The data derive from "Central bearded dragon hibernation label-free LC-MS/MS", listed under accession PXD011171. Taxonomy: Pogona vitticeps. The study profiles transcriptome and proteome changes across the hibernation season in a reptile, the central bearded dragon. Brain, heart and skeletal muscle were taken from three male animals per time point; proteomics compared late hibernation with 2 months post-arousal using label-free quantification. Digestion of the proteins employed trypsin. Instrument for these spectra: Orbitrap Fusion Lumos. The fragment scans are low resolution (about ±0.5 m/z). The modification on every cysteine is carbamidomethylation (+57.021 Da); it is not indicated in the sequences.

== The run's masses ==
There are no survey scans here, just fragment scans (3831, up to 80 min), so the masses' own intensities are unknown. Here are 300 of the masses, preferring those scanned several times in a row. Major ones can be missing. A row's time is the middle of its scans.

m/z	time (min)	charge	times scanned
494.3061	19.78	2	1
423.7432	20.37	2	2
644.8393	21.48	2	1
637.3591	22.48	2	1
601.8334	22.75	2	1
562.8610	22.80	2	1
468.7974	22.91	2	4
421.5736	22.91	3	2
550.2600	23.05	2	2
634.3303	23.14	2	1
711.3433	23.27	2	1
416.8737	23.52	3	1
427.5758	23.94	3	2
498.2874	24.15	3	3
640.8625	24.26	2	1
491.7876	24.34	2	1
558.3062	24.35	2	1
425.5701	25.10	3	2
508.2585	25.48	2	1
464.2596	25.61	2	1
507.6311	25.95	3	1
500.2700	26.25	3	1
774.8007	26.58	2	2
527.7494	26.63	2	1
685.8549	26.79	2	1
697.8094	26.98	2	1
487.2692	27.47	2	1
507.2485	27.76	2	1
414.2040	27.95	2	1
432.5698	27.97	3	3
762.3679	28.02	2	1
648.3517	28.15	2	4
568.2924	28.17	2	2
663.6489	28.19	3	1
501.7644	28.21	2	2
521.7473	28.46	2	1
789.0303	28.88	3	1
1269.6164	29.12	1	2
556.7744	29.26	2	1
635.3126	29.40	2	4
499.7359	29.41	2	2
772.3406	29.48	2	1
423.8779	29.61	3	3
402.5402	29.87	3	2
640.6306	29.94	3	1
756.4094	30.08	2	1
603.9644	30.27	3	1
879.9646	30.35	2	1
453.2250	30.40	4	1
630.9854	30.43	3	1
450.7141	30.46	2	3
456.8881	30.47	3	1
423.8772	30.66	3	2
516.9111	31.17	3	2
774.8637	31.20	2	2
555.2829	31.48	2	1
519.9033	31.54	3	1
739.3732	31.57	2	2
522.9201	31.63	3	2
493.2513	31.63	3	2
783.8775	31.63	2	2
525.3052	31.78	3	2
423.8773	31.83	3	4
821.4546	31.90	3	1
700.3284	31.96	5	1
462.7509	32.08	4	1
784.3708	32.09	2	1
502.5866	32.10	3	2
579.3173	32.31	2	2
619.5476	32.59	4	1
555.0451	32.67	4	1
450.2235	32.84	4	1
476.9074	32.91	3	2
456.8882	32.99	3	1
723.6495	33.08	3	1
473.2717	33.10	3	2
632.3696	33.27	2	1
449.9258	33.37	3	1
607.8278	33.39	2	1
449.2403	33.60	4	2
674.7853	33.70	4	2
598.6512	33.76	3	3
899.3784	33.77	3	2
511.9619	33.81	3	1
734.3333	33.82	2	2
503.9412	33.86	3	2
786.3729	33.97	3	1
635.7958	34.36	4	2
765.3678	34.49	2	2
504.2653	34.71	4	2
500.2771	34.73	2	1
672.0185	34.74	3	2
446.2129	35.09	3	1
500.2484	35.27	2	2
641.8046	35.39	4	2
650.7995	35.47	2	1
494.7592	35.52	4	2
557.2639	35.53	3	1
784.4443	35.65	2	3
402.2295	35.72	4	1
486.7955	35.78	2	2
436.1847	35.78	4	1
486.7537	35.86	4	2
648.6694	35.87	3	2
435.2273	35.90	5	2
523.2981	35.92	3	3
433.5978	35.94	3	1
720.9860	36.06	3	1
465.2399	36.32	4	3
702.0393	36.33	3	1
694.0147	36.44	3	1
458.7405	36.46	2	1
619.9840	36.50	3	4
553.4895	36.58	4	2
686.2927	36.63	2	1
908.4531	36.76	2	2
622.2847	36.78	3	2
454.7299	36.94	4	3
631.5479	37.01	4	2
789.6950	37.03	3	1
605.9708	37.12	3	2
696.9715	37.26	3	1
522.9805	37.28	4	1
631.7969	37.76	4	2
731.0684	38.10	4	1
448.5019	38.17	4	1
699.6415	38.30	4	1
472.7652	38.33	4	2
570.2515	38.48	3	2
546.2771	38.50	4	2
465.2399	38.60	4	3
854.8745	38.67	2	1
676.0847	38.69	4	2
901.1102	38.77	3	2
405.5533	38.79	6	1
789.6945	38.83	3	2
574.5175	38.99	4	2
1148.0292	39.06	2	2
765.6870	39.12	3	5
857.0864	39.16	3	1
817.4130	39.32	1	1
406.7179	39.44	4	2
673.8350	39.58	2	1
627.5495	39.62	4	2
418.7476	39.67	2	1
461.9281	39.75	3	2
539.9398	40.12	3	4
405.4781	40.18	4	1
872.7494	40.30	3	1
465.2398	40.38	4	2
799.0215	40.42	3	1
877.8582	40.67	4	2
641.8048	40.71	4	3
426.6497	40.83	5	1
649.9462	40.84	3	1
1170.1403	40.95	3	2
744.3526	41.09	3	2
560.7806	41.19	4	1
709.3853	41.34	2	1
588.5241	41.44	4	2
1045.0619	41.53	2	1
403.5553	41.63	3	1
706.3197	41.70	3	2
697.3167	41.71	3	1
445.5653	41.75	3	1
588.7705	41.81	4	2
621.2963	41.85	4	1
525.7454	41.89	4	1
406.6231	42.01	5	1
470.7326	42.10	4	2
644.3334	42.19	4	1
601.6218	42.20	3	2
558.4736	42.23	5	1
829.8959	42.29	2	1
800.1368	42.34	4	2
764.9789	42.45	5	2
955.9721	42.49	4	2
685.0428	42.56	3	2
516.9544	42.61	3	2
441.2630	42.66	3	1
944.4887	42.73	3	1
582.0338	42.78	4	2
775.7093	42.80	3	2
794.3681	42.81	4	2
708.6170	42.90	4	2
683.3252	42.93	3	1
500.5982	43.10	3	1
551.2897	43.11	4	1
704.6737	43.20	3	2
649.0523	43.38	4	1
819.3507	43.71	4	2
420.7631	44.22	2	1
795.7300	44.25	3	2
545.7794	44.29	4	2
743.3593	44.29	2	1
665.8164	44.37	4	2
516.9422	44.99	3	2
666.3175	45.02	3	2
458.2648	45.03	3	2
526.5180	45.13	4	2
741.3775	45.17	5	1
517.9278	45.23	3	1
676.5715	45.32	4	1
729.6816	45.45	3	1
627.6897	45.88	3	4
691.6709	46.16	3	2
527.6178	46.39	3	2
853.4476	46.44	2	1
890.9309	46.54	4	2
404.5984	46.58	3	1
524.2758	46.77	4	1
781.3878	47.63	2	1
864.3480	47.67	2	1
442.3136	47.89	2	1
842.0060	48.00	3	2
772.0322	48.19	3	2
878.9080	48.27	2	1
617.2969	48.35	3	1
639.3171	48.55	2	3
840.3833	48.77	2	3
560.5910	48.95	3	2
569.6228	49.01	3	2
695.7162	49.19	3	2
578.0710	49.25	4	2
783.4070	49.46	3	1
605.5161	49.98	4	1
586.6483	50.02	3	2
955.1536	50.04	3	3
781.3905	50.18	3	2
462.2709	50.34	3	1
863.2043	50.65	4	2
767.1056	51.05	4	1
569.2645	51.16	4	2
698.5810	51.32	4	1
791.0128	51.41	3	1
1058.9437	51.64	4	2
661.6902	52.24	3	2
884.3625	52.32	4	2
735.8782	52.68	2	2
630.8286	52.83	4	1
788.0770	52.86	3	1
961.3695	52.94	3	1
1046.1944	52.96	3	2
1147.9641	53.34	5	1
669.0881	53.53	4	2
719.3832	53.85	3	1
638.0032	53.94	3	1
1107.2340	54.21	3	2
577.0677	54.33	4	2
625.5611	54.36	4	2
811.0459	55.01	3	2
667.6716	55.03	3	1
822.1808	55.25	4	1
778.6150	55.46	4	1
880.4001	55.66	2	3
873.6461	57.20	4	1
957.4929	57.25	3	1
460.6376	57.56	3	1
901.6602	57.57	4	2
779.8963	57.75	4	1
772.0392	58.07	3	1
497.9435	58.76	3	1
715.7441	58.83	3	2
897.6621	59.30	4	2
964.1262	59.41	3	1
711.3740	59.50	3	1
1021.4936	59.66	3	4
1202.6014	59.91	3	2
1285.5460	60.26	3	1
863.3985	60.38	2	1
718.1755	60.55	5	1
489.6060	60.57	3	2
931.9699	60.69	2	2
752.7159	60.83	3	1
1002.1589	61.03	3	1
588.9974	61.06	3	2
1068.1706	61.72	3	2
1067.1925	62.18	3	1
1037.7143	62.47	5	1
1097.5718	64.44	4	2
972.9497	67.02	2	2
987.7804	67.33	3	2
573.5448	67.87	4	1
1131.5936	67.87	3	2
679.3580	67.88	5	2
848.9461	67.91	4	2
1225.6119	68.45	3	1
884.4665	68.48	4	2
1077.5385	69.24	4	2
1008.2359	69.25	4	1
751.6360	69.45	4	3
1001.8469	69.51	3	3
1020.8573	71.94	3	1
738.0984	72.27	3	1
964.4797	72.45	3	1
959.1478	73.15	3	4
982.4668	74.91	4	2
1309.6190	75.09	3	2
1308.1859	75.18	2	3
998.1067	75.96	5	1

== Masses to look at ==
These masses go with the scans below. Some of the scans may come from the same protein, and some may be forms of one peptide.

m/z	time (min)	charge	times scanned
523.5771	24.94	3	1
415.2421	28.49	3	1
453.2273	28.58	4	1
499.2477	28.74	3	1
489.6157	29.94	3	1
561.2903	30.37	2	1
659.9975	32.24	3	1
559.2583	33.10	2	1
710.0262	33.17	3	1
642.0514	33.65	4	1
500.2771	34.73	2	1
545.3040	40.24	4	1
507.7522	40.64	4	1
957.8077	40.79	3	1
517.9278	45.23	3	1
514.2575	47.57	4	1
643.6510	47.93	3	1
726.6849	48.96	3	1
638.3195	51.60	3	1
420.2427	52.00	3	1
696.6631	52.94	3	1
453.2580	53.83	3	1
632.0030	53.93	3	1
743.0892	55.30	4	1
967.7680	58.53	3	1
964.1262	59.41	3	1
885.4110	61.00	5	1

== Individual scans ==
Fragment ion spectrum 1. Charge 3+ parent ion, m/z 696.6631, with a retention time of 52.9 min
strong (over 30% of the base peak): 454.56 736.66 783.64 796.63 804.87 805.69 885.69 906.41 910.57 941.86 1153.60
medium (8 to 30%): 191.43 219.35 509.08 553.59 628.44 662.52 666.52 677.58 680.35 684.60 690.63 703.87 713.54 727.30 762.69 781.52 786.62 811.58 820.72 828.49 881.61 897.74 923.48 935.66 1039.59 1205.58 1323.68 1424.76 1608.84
Suggested sequence: SMTCPSTGLNEEDLVHIGK
P(correct): 0.99
Protein: 2-oxoglutarate dehydrogenase complex component E1 (OGDH, A0A6J0UEZ2)
Peak assignments:
m/z 454.56: y_4
m/z 553.59: y_5
m/z 662.52: y_12^2+
m/z 666.52: y_6
m/z 690.63: p-H2O^3+
m/z 781.52: y_7
m/z 804.87: y_15^2+
m/z 910.57: y_8
m/z 935.66: y_17^2+
m/z 1039.59: y_9
m/z 1153.60: y_10
m/z 1323.68: y_12
m/z 1424.76: y_13
m/z 1608.84: y_15

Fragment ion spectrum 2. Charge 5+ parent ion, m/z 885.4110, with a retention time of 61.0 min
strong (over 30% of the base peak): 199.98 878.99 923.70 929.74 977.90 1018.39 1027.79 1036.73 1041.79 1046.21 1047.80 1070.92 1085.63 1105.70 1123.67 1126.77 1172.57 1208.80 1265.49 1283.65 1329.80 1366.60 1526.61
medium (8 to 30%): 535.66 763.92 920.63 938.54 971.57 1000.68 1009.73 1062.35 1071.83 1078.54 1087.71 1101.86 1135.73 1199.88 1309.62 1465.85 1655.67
Suggested sequence: LIQGMHQDLSCPICLKLFQSPVTTECGHSFCQDCLSR
P(correct): 0.99
Protein: Tripartite motif-containing protein 72 (TRIM72, A0A6J0UQD9)
Peak assignments:
m/z 535.66: y_4
m/z 763.92: y_12^2+
m/z 878.99: y_14^2+
m/z 920.63: y_7-H2O or y_15-H2O^2+
m/z 923.70: b_8 or b_24^3+
m/z 929.74: y_15^2+
m/z 938.54: y_7
m/z 971.57: y_24-H2O^3+
m/z 977.90: y_24^3+
m/z 1027.79: y_17^2+
m/z 1036.73: b_9
m/z 1047.80: y_26^3+
m/z 1062.35: y_18-H2O^2+ or y_18-NH3^2+
m/z 1070.92: y_18^2+
m/z 1078.54: b_18^2+
m/z 1085.63: y_8
m/z 1105.70: b_10-H2O
m/z 1123.67: b_10
m/z 1172.57: y_9
m/z 1208.80: y_20^2+
m/z 1265.49: y_21^2+
m/z 1283.65: b_11 or b_22^2+
m/z 1309.62: y_10
m/z 1366.60: y_11
m/z 1465.85: y_24^2+ or a_13
m/z 1526.61: y_12
m/z 1655.67: y_13

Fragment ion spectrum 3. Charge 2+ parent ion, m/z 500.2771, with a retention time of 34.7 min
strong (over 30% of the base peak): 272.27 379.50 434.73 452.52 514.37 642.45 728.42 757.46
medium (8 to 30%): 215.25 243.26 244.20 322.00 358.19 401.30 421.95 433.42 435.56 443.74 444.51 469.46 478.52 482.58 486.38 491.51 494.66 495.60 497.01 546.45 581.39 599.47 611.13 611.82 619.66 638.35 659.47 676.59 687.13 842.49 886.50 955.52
Suggested sequence: LEDKLEPR
P(correct): 0.99
Protein: Natriuretic peptides A (NPPA, A0A6J0SMU4)
Peak assignments:
m/z 215.25: a_2
m/z 243.26: b_2
m/z 272.27: y_2
m/z 322.00: y_5^2+
m/z 358.19: b_3
m/z 379.50: y_6^2+
m/z 401.30: y_3
m/z 443.74: y_7^2+
m/z 486.38: b_4
m/z 491.51: p-H2O^2+
m/z 514.37: y_4
m/z 581.39: b_5-H2O
m/z 599.47: b_5
m/z 642.45: y_5
m/z 728.42: b_6
m/z 757.46: y_6
m/z 886.50: y_7

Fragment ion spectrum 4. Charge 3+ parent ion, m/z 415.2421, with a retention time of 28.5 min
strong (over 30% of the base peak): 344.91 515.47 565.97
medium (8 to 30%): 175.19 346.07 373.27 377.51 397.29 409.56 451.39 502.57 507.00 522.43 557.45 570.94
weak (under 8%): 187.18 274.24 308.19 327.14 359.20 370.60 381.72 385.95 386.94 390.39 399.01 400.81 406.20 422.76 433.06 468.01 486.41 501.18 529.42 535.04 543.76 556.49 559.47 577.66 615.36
Suggested sequence: LTKRNEEVVR
P(correct): 0.99
Protein: Tax1-binding protein 3 (TAX1BP3, A0ABM5ENK2)
Peak assignments:
m/z 175.19: y_1
m/z 274.24: y_2
m/z 373.27: y_3 or y_6^2+
m/z 409.56: p-H2O^3+
m/z 451.39: y_7^2+
m/z 502.57: y_4
m/z 515.47: y_8^2+
m/z 565.97: y_9^2+

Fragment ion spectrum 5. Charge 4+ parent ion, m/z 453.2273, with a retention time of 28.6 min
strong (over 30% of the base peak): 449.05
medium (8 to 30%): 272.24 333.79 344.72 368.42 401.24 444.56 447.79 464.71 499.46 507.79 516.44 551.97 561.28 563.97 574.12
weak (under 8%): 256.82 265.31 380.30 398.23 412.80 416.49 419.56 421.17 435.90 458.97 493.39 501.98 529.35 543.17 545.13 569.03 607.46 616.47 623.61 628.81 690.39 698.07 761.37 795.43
Suggested sequence: EGKTYEAHVEHKEPR
P(correct): 0.99
Protein: Tripartite motif-containing protein 72 (TRIM72, A0A6J0UQD9)
Peak assignments:
m/z 272.24: y_2
m/z 344.72: y_8^3+
m/z 368.42: y_9^3+
m/z 401.24: y_3
m/z 447.79: y_7^2+
m/z 449.05: p-H2O^4+
m/z 458.97: b_8^2+
m/z 499.46: b_9-H2O^2+ or y_12^3+
m/z 516.44: y_8^2+
m/z 529.35: y_4
m/z 551.97: y_9^2+
m/z 561.28: b_5-H2O or y_14^3+
m/z 563.97: b_10-H2O^2+
m/z 616.47: y_10^2+
m/z 690.39: b_6-H2O
m/z 698.07: y_11^2+
m/z 795.43: y_6

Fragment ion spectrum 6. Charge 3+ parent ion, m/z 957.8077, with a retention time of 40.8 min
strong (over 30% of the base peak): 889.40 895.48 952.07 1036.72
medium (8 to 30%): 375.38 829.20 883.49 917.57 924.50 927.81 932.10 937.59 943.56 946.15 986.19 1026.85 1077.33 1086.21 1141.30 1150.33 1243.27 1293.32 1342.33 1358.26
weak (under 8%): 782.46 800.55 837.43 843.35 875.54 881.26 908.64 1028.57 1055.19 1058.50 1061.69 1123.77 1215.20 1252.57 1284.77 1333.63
Suggested sequence: SGDGGGHSGSGGRHTAELRAELYFLIAR
P(correct): 0.60
Peak assignments:
m/z 782.46: y_6
m/z 889.40: b_19^2+
m/z 895.48: y_7
m/z 924.50: b_20^2+
m/z 952.07: p-H2O^3+
m/z 1036.72: b_22-H2O^2+ or y_18^2+

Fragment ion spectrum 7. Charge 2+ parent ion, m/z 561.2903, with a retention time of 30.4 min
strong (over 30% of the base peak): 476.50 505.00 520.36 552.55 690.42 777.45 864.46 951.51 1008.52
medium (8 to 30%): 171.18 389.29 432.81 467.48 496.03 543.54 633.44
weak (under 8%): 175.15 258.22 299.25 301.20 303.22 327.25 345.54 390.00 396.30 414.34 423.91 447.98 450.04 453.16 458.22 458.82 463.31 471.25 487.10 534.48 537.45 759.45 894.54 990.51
Suggested sequence: IGSSSGLGCKR
P(correct): 0.99
Protein: Natriuretic peptides A (NPPA, A0A6J0SMU4)
Peak assignments:
m/z 171.18: b_2
m/z 175.15: y_1
m/z 258.22: b_3
m/z 303.22: y_2
m/z 327.25: b_4-H2O
m/z 389.29: y_7^2+
m/z 414.34: b_5-H2O
m/z 432.81: y_8^2+
m/z 463.31: y_3
m/z 467.48: y_9-H2O^2+
m/z 471.25: b_6-H2O
m/z 476.50: y_9^2+
m/z 496.03: y_10-H2O^2+
m/z 505.00: y_10^2+
m/z 520.36: y_4
m/z 552.55: p-H2O^2+
m/z 633.44: y_5
m/z 690.42: y_6
m/z 759.45: y_7-H2O
m/z 777.45: y_7
m/z 864.46: y_8
m/z 951.51: y_9
m/z 990.51: y_10-H2O
m/z 1008.52: y_10

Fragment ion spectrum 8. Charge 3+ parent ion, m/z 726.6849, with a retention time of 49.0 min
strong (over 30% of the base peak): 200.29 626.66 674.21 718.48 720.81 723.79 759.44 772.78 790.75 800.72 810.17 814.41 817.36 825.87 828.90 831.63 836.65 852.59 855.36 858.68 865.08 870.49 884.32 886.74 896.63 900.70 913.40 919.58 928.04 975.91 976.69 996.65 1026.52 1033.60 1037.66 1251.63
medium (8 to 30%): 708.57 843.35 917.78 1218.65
Suggested sequence: NLCSWAVEGKNCTVNAQVK
P(correct): 0.99
Protein: Glutamine amidotransferase-like class 1 domain-containing protein 3, mitochondrial isoform X2 (LOC110073857, A0A6J0SS37)
Peak assignments:
m/z 200.29: a_2
m/z 674.21: y_12^2+
m/z 720.81: p-H2O^3+
m/z 723.79: y_13^2+
m/z 759.44: y_7
m/z 810.17: b_14^2+
m/z 843.35: y_15-H2O^2+
m/z 852.59: y_15^2+
m/z 919.58: y_8
m/z 975.91: y_17^2+
m/z 1033.60: y_9
m/z 1218.65: y_11

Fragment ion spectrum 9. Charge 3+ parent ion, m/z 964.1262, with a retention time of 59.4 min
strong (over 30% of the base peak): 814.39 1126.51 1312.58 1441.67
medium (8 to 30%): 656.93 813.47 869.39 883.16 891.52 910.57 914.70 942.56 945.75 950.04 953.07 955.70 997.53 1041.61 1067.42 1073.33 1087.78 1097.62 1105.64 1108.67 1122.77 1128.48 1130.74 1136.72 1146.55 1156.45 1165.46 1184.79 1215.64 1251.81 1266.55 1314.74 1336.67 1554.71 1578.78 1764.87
Suggested sequence: IRDQADDPSQPLLEPSWESYYQPR
P(correct): 0.90
Protein: Phosphatidylserine lipase ABHD16A (ABHD16A, A0A6J0VCG7)
Peak assignments:
m/z 656.93: y_10^2+
m/z 813.47: y_6
m/z 814.39: b_7
m/z 883.16: y_14^2+
m/z 942.56: y_7
m/z 1087.78: y_18-H2O^2+
m/z 1126.51: b_10
m/z 1128.48: y_8
m/z 1215.64: y_9
m/z 1312.58: y_10
m/z 1336.67: b_12
m/z 1441.67: y_11
m/z 1554.71: y_12
m/z 1578.78: b_14
m/z 1764.87: y_14

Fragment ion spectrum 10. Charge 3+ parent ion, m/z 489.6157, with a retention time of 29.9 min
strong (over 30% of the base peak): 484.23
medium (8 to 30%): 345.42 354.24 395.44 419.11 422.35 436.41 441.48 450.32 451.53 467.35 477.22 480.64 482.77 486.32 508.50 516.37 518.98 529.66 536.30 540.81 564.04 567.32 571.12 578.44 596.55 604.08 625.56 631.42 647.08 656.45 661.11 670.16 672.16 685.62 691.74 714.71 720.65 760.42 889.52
Suggested sequence: RPPVKEEDLKGAK
P(correct): 0.99
Protein: Musculoskeletal embryonic nuclear protein 1 (LOC110080623, A0A6J0U215)
Peak assignments:
m/z 345.42: b_6-H2O^2+
m/z 354.24: b_6^2+
m/z 422.35: a_4
m/z 450.32: b_4
m/z 516.37: y_5
m/z 578.44: b_5
m/z 625.56: b_11^2+
m/z 631.42: y_6
m/z 661.11: b_12^2+
m/z 760.42: y_7
m/z 889.52: y_8

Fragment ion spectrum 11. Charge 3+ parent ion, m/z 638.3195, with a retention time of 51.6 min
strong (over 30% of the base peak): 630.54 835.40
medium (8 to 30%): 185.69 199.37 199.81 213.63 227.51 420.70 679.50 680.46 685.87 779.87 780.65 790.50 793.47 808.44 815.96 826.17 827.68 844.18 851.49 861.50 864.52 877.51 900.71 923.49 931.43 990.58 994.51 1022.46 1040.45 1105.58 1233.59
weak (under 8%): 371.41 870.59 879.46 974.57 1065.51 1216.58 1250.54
Suggested sequence: LIQGMHQDLSCPICLK
P(correct): 0.99
Protein: Tripartite motif-containing protein 72 (TRIM72, A0A6J0UQD9)
Peak assignments:
m/z 630.54: y_5
m/z 680.46: b_6
m/z 685.87: y_11^2+
m/z 779.87: y_13^2+
m/z 790.50: y_6
m/z 808.44: b_7
m/z 827.68: b_14^2+
m/z 844.18: y_14^2+
m/z 877.51: y_7
m/z 900.71: y_15^2+
m/z 923.49: b_8
m/z 990.58: y_8
m/z 1105.58: y_9
m/z 1216.58: y_10-NH3
m/z 1233.59: y_10

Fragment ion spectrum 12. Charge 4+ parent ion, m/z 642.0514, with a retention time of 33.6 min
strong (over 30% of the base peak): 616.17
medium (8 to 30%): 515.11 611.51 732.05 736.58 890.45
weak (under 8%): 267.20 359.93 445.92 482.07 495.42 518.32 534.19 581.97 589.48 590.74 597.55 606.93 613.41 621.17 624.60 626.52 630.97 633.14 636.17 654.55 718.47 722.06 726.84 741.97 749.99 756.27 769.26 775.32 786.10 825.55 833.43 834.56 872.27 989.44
Suggested sequence: no peptide assigned

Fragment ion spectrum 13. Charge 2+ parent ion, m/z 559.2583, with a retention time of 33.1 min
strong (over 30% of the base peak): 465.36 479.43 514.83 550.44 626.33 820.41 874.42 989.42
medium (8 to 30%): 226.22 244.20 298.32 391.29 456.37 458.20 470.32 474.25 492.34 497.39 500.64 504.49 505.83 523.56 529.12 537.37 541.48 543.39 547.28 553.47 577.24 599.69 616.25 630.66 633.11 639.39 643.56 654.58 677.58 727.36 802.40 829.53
Suggested sequence: no peptide assigned

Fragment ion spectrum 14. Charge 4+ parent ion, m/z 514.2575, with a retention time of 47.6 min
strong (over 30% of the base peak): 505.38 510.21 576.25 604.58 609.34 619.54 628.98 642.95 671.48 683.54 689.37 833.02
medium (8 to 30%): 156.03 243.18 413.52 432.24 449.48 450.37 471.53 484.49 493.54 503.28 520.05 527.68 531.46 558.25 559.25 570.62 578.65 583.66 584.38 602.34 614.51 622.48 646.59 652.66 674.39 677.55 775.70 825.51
Suggested sequence: unknown

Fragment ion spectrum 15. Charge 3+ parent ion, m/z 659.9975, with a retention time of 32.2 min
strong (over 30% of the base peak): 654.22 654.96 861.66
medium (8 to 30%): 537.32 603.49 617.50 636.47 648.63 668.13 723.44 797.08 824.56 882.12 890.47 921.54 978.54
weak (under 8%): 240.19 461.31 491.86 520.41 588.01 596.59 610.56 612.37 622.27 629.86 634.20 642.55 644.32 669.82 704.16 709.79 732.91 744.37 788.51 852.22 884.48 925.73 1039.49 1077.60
Suggested sequence: QKEEEEKVGPTSVSSTSR
P(correct): 0.99
Protein: F-actin-monooxygenase MICAL3 isoform X1 (MICAL3, A0ABM5GE47)
Peak assignments:
m/z 240.19: b_2-NH3
m/z 461.31: y_9^2+
m/z 537.32: y_5
m/z 603.49: y_12^2+
m/z 617.50: y_17^3+
m/z 636.47: y_6
m/z 644.32: b_5
m/z 654.22: p-H2O^3+
m/z 668.13: y_13^2+
m/z 723.44: y_7
m/z 797.08: y_15^2+
m/z 824.56: y_8
m/z 861.66: y_16^2+
m/z 884.48: b_7-NH3
m/z 921.54: y_9
m/z 925.73: y_17^2+
m/z 978.54: y_10
m/z 1039.49: b_9-H2O
m/z 1077.60: y_11

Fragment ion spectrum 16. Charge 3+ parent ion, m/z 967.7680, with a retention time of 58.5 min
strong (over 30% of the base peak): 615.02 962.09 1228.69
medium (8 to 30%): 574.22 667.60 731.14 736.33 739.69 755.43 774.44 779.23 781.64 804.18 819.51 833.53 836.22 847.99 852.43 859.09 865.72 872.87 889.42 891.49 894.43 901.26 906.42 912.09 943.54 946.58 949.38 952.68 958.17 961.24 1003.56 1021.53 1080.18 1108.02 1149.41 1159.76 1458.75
Suggested sequence: MTEAPLM[Oxidation]CAYCVTEPGAGSDVAGIQTR
P(correct): 0.50
Close rivals: M[Oxidation]TEAPLMCAYCVTEPGAGSDVAGIQTR (confidence 0.40)
Protein: Medium-chain specific acyl-CoA dehydrogenase, mitochondrial (ACADM, A0A6J0TTM5)
Peak assignments for the first candidate:
m/z 615.02: y_13^2+
m/z 946.58: y_9
m/z 962.09: p-H2O^3+
m/z 1003.56: y_10
m/z 1021.53: b_9
m/z 1228.69: y_13
m/z 1458.75: y_15

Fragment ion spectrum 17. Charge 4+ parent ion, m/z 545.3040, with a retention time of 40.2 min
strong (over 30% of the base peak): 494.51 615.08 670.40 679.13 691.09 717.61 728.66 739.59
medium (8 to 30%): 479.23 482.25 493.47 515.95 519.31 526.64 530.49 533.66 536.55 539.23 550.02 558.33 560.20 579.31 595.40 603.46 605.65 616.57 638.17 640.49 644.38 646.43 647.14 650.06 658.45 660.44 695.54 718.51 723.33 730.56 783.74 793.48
Suggested sequence: QLPQQQVQLQEAQVRKEK
P(correct): 0.90
Protein: Tripartite motif-containing protein 72 (TRIM72, A0A6J0UQD9)
Peak assignments:
m/z 494.51: y_8^2+
m/z 558.33: y_9^2+
m/z 560.20: y_4
m/z 595.40: b_5
m/z 615.08: y_10^2+
m/z 679.13: y_11^2+
m/z 723.33: b_6
m/z 728.66: y_12^2+

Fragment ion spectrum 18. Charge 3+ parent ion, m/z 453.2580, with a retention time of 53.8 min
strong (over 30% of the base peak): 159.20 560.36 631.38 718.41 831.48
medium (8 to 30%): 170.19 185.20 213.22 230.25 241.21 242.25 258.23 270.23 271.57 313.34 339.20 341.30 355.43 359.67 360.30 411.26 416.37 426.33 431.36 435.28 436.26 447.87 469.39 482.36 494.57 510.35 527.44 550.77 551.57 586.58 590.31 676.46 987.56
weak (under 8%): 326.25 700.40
Suggested sequence: WALGVISAEAGRK
P(correct): 0.99
Protein: Tripartite motif-containing protein 72 (TRIM72, A0A6J0UQD9)
Peak assignments:
m/z 159.20: W immonium
m/z 230.25: a_2
m/z 258.23: b_2
m/z 355.43: b_7-H2O^2+
m/z 359.67: y_7^2+
m/z 360.30: y_3
m/z 416.37: y_8^2+
m/z 431.36: y_4
m/z 494.57: y_10^2+
m/z 527.44: b_5
m/z 550.77: y_11^2+
m/z 560.36: y_5
m/z 586.58: y_12^2+
m/z 631.38: y_6
m/z 700.40: y_7-H2O
m/z 718.41: y_7
m/z 831.48: y_8
m/z 987.56: y_10

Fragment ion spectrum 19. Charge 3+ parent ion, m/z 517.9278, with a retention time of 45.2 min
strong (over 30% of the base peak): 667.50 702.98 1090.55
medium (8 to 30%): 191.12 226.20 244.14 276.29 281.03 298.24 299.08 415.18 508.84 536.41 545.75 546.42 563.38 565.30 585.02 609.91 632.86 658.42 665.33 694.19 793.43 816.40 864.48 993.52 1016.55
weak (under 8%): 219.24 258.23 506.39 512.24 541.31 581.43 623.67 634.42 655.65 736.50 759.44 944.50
Suggested sequence: FADKPEAGAEFIEK
P(correct): 0.99
Protein: 3-hydroxyacyl-CoA dehydrogenase (HADH, A0A6J0TYF5)
Peak assignments:
m/z 191.12: a_2
m/z 219.24: b_2
m/z 258.23: y_2-H2O
m/z 276.29: y_2
m/z 508.84: b_10^2+
m/z 512.24: p-H2O^3+
m/z 536.41: y_4
m/z 541.31: b_5-H2O
m/z 545.75: y_10^2+
m/z 609.91: y_11^2+
m/z 658.42: y_12-H2O^2+
m/z 665.33: y_5
m/z 667.50: y_12^2+
m/z 702.98: y_13^2+
m/z 736.50: y_6
m/z 759.44: b_7
m/z 793.43: y_7
m/z 816.40: b_8
m/z 864.48: y_8
m/z 993.52: y_9
m/z 1016.55: b_10
m/z 1090.55: y_10

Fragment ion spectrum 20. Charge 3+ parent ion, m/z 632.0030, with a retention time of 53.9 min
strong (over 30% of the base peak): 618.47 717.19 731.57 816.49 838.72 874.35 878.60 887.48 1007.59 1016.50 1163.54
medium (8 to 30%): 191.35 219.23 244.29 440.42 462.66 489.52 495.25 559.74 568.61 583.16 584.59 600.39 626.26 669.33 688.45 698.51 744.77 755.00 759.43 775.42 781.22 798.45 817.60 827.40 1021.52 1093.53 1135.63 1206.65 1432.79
Relative to scan 19, the neutral mass is about 342.23 Da heavier. The peaks in common include that scan's b_2, b_7, b_8 and b_10. Shifted by that mass: scan 19's y_2 to 618.47 (y_5 here), y_4 to 878.60 (y_7 here), y_5 to 1007.59 (y_8 here), y_7 to 1135.63 (y_10 here), y_8 to 1206.65 (y_11 here).
Suggested sequence: FADKPEAGAEFIEKTLK
P(correct): 0.99
Protein: 3-hydroxyacyl-CoA dehydrogenase (HADH, A0A6J0TYF5)
Peak assignments:
m/z 219.23: b_2
m/z 489.52: y_4
m/z 568.61: y_10^2+
m/z 583.16: y_16^3+
m/z 600.39: y_5-H2O
m/z 618.47: y_5
m/z 626.26: p-H2O^3+
m/z 688.45: b_6
m/z 717.19: y_13^2+
m/z 731.57: y_6
m/z 759.43: b_7
m/z 781.22: y_14^2+
m/z 798.45: b_8-H2O
m/z 816.49: b_8
m/z 817.60: b_8 M+1
m/z 838.72: y_15^2+
m/z 874.35: y_16^2+ or b_16^2+
m/z 878.60: y_7
m/z 887.48: b_9
m/z 1007.59: y_8
m/z 1016.50: b_10
m/z 1135.63: y_10
m/z 1163.54: b_11
m/z 1206.65: y_11
m/z 1432.79: y_13

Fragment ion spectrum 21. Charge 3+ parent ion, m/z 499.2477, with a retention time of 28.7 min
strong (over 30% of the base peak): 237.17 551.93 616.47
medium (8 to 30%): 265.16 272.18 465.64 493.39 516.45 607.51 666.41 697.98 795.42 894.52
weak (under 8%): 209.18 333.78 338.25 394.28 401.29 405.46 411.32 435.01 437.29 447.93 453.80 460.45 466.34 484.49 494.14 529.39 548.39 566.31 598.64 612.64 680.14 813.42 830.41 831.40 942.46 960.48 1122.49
Compared with scan 5, the neutral mass is about 314.16 Da lighter. The peaks in common include that scan's y_3, y_4, y_6, y_7^2+, y_8^2+, y_9^2+, y_10^2+ and y_11^2+.
Suggested sequence: TYEAHVEHKEPR
P(correct): 0.99
Protein: Tripartite motif-containing protein 72 (TRIM72, A0A6J0UQD9)
Peak assignments:
m/z 237.17: a_2
m/z 265.16: b_2
m/z 272.18: y_2
m/z 333.78: y_5^2+
m/z 394.28: b_3
m/z 401.29: y_3
m/z 447.93: y_7^2+
m/z 465.64: y_11^3+
m/z 484.49: b_8^2+
m/z 493.39: p-H2O^3+
m/z 516.45: y_8^2+
m/z 529.39: y_4
m/z 548.39: b_9^2+
m/z 551.93: y_9^2+
m/z 607.51: y_10-H2O^2+
m/z 616.47: y_10^2+
m/z 666.41: y_5
m/z 697.98: y_11^2+
m/z 795.42: y_6
m/z 830.41: b_7
m/z 894.52: y_7

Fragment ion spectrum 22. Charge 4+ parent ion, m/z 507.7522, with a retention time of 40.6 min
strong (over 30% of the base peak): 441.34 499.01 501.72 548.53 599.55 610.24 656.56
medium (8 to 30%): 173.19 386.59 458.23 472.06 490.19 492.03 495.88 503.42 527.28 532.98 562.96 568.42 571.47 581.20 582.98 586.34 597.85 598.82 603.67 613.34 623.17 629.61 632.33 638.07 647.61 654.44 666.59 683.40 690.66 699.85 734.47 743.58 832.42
Suggested sequence: KVEWSSDTVDNEHLGRR
P(correct): 0.99
Protein: E3 ubiquitin-protein ligase PPP1R11 (PPP1R11, A0ABM5FIS9)
Peak assignments:
m/z 441.34: y_7^2+
m/z 458.23: b_8-H2O^2+
m/z 499.01: y_8^2+
m/z 503.42: p-H2O^4+
m/z 548.53: y_9^2+
m/z 598.82: y_10^2+
m/z 613.34: b_5-NH3
m/z 656.56: y_11^2+
m/z 699.85: y_12^2+
m/z 743.58: y_13^2+
m/z 832.42: b_7

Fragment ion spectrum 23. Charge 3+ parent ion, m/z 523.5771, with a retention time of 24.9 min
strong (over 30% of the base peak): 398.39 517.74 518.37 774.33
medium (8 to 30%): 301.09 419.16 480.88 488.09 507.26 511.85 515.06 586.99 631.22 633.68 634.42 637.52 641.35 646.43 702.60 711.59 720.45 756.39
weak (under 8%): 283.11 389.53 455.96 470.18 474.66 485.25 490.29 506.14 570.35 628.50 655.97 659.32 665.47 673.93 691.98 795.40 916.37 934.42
Suggested sequence: EGTRSGADCKQTMK
P(correct): 0.99
Protein: Pleiotrophin (PTN, A0A6J0TH65)
Peak assignments:
m/z 398.39: y_6^2+
m/z 480.88: y_13^3+
m/z 490.29: y_4-NH3
m/z 507.26: y_4
m/z 517.74: p-H2O^3+
m/z 570.35: b_6-H2O
m/z 586.99: b_11-H2O^2+
m/z 637.52: b_12-H2O^2+
m/z 641.35: y_11^2+ or b_7-H2O
m/z 646.43: b_12^2+
m/z 659.32: b_7
m/z 691.98: y_12^2+
m/z 711.59: y_13-H2O^2+ or b_13^2+
m/z 720.45: y_13^2+
m/z 756.39: b_8-H2O
m/z 774.33: b_8
m/z 795.40: y_6
m/z 916.37: b_9-H2O
m/z 934.42: b_9

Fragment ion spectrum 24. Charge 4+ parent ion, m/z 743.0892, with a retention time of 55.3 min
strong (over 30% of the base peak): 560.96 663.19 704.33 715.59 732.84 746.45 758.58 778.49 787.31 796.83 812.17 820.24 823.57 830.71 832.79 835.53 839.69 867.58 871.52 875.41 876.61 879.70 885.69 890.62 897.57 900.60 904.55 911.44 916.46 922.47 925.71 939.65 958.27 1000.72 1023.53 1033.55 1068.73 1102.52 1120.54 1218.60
Suggested sequence: VKKSDCGEWQWSVCVPTSGDCGLGTR
P(correct): 0.90
Protein: Pleiotrophin (PTN, A0A6J0TH65)
Peak assignments:
m/z 663.19: y_6
m/z 746.45: b_12^2+
m/z 778.49: y_7
m/z 835.53: y_8
m/z 876.61: y_16^2+
m/z 904.55: b_8
m/z 922.47: y_9
m/z 925.71: b_15^2+
m/z 1023.53: y_10
m/z 1033.55: y_18^2+
m/z 1120.54: y_11
m/z 1218.60: b_10

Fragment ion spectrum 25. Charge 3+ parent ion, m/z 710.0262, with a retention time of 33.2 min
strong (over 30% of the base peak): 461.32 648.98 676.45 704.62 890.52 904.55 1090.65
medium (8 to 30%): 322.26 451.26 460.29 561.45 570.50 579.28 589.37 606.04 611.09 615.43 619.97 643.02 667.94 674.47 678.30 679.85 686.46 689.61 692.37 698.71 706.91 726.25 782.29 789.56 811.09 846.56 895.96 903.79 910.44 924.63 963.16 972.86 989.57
Suggested sequence: ALHNADCQKTVTISKPCGK
P(correct): 0.99
Protein: Pleiotrophin (PTN, A0A6J0TH65)
Peak assignments:
m/z 322.26: b_3
m/z 461.32: y_4
m/z 561.45: b_10-H2O^2+
m/z 570.50: b_10^2+
m/z 589.37: y_5
m/z 611.09: b_11-H2O^2+
m/z 619.97: b_11^2+
m/z 648.98: y_17^3+
m/z 676.45: y_6
m/z 686.46: y_18^3+
m/z 782.29: b_7
m/z 789.56: y_7
m/z 890.52: y_8
m/z 910.44: b_8
m/z 963.16: b_17^2+
m/z 972.86: y_17^2+
m/z 989.57: y_9
m/z 1090.65: y_10

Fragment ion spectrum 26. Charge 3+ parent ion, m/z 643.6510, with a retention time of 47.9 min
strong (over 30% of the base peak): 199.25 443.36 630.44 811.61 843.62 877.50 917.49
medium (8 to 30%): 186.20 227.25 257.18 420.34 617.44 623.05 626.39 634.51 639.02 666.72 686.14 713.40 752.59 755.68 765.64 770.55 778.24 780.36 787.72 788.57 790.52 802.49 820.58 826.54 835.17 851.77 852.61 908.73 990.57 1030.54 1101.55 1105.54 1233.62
Relative to scan 11, the neutral mass is about 15.99 Da heavier. Recurring here: that scan's y_5, y_6, y_7, y_8, y_9, y_10 and y_11^2+. Moved by the same mass, divided by the ion's charge: scan 11's y_13^2+ to 787.72, y_14^2+ to 851.77, y_15^2+ to 908.73.
Suggested sequence: LIQGM[Oxidation]HQDLSCPICLK
P(correct): 0.99
Protein: Tripartite motif-containing protein 72 (TRIM72, A0A6J0UQD9)
Peak assignments:
m/z 199.25: a_2
m/z 227.25: b_2
m/z 420.34: y_3
m/z 617.44: y_10^2+
m/z 630.44: y_5
m/z 686.14: y_11^2+
m/z 755.68: b_13^2+
m/z 787.72: y_13^2+
m/z 790.52: y_6
m/z 826.54: b_14-H2O^2+
m/z 851.77: y_14^2+
m/z 877.50: y_7
m/z 908.73: y_15^2+
m/z 990.57: y_8
m/z 1105.54: y_9
m/z 1233.62: y_10

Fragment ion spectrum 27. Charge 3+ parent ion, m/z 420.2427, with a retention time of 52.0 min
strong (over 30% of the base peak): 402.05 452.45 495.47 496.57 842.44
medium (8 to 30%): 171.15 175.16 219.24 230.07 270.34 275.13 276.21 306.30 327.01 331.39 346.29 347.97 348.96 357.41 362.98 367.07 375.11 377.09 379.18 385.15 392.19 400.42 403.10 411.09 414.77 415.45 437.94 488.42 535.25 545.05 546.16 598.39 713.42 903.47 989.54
Suggested sequence: GIVFEDVRVPK
P(correct): 0.80
Protein: Medium-chain specific acyl-CoA dehydrogenase, mitochondrial (ACADM, A0A6J0TTM5), if the peptide is right
Peak assignments:
m/z 171.15: b_2
m/z 270.34: b_3
m/z 331.39: b_6^2+
m/z 357.41: y_6^2+
m/z 495.47: y_8^2+
m/z 545.05: y_9^2+
m/z 598.39: y_5
m/z 713.42: y_6
m/z 842.44: y_7
m/z 989.54: y_8

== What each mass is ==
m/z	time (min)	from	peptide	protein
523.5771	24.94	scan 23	EGTRSGADCKQTMK	PTN
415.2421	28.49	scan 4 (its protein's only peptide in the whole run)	LTKRNEEVVR	TAX1BP3 (rests on one peptide)
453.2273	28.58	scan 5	EGKTYEAHVEHKEPR	TRIM72
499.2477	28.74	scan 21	TYEAHVEHKEPR	TRIM72
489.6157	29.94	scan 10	RPPVKEEDLKGAK	Musculoskeletal embryonic nuclear protein 1 (A0A6J0U215)
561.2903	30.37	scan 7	IGSSSGLGCKR	NPPA
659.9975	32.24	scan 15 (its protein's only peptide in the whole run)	QKEEEEKVGPTSVSSTSR	MICAL3 (rests on one peptide)
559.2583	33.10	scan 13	unlabelled	-
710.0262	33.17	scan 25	ALHNADCQKTVTISKPCGK	PTN
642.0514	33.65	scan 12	unlabelled	-
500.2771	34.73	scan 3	LEDKLEPR	NPPA
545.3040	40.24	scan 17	QLPQQQVQLQEAQVRKEK	TRIM72
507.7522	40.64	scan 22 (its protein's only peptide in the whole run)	KVEWSSDTVDNEHLGRR	PPP1R11 (rests on one peptide)
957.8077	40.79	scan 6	SGDGGGHSGSGGRHTAELRAELYFLIAR (uncertain)	-
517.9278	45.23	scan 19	FADKPEAGAEFIEK	HADH
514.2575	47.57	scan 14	unlabelled	-
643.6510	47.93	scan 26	LIQGM[Oxidation]HQDLSCPICLK	TRIM72
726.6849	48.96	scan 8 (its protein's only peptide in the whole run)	NLCSWAVEGKNCTVNAQVK	Glutamine amidotransferase-like class 1 domain-containing protein 3, mitochondrial isoform X2 (A0A6J0SS37) (rests on one peptide)
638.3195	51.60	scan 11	LIQGMHQDLSCPICLK	TRIM72
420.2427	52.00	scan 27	GIVFEDVRVPK (uncertain)	ACADM, if the peptide is right
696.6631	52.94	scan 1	SMTCPSTGLNEEDLVHIGK	OGDH
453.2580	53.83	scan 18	WALGVISAEAGRK	TRIM72
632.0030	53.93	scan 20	FADKPEAGAEFIEKTLK	HADH
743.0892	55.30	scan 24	VKKSDCGEWQWSVCVPTSGDCGLGTR	PTN
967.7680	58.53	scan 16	MTEAPLM[Oxidation]CAYCVTEPGAGSDVAGIQTR (site uncertain)	ACADM
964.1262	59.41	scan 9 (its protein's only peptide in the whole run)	IRDQADDPSQPLLEPSWESYYQPR	ABHD16A (rests on one peptide)
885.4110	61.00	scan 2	LIQGMHQDLSCPICLKLFQSPVTTECGHSFCQDCLSR	TRIM72

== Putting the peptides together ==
- Scans 2, 5, 11, 17, 18, 21 and 26: 6 peptides of Tripartite motif-containing protein 72 (TRIM72, A0A6J0UQD9). These scans cover residues 8-44, 135-152, 360-372 and 390-404 of its 478 residues.
- Scans 3 and 7: 2 peptides of Natriuretic peptides A (NPPA, A0A6J0SMU4). These scans cover residues 72-79 and 160-170 of its 173 residues.
- Scans 19 and 20: 2 peptides of 3-hydroxyacyl-CoA dehydrogenase (HADH, A0A6J0TYF5). These scans cover residues 78-94 of its 310 residues.
- Scans 23, 24 and 25: 3 peptides of Pleiotrophin (PTN, A0A6J0TH65). These scans cover residues 40-79 and 123-141 of its 165 residues.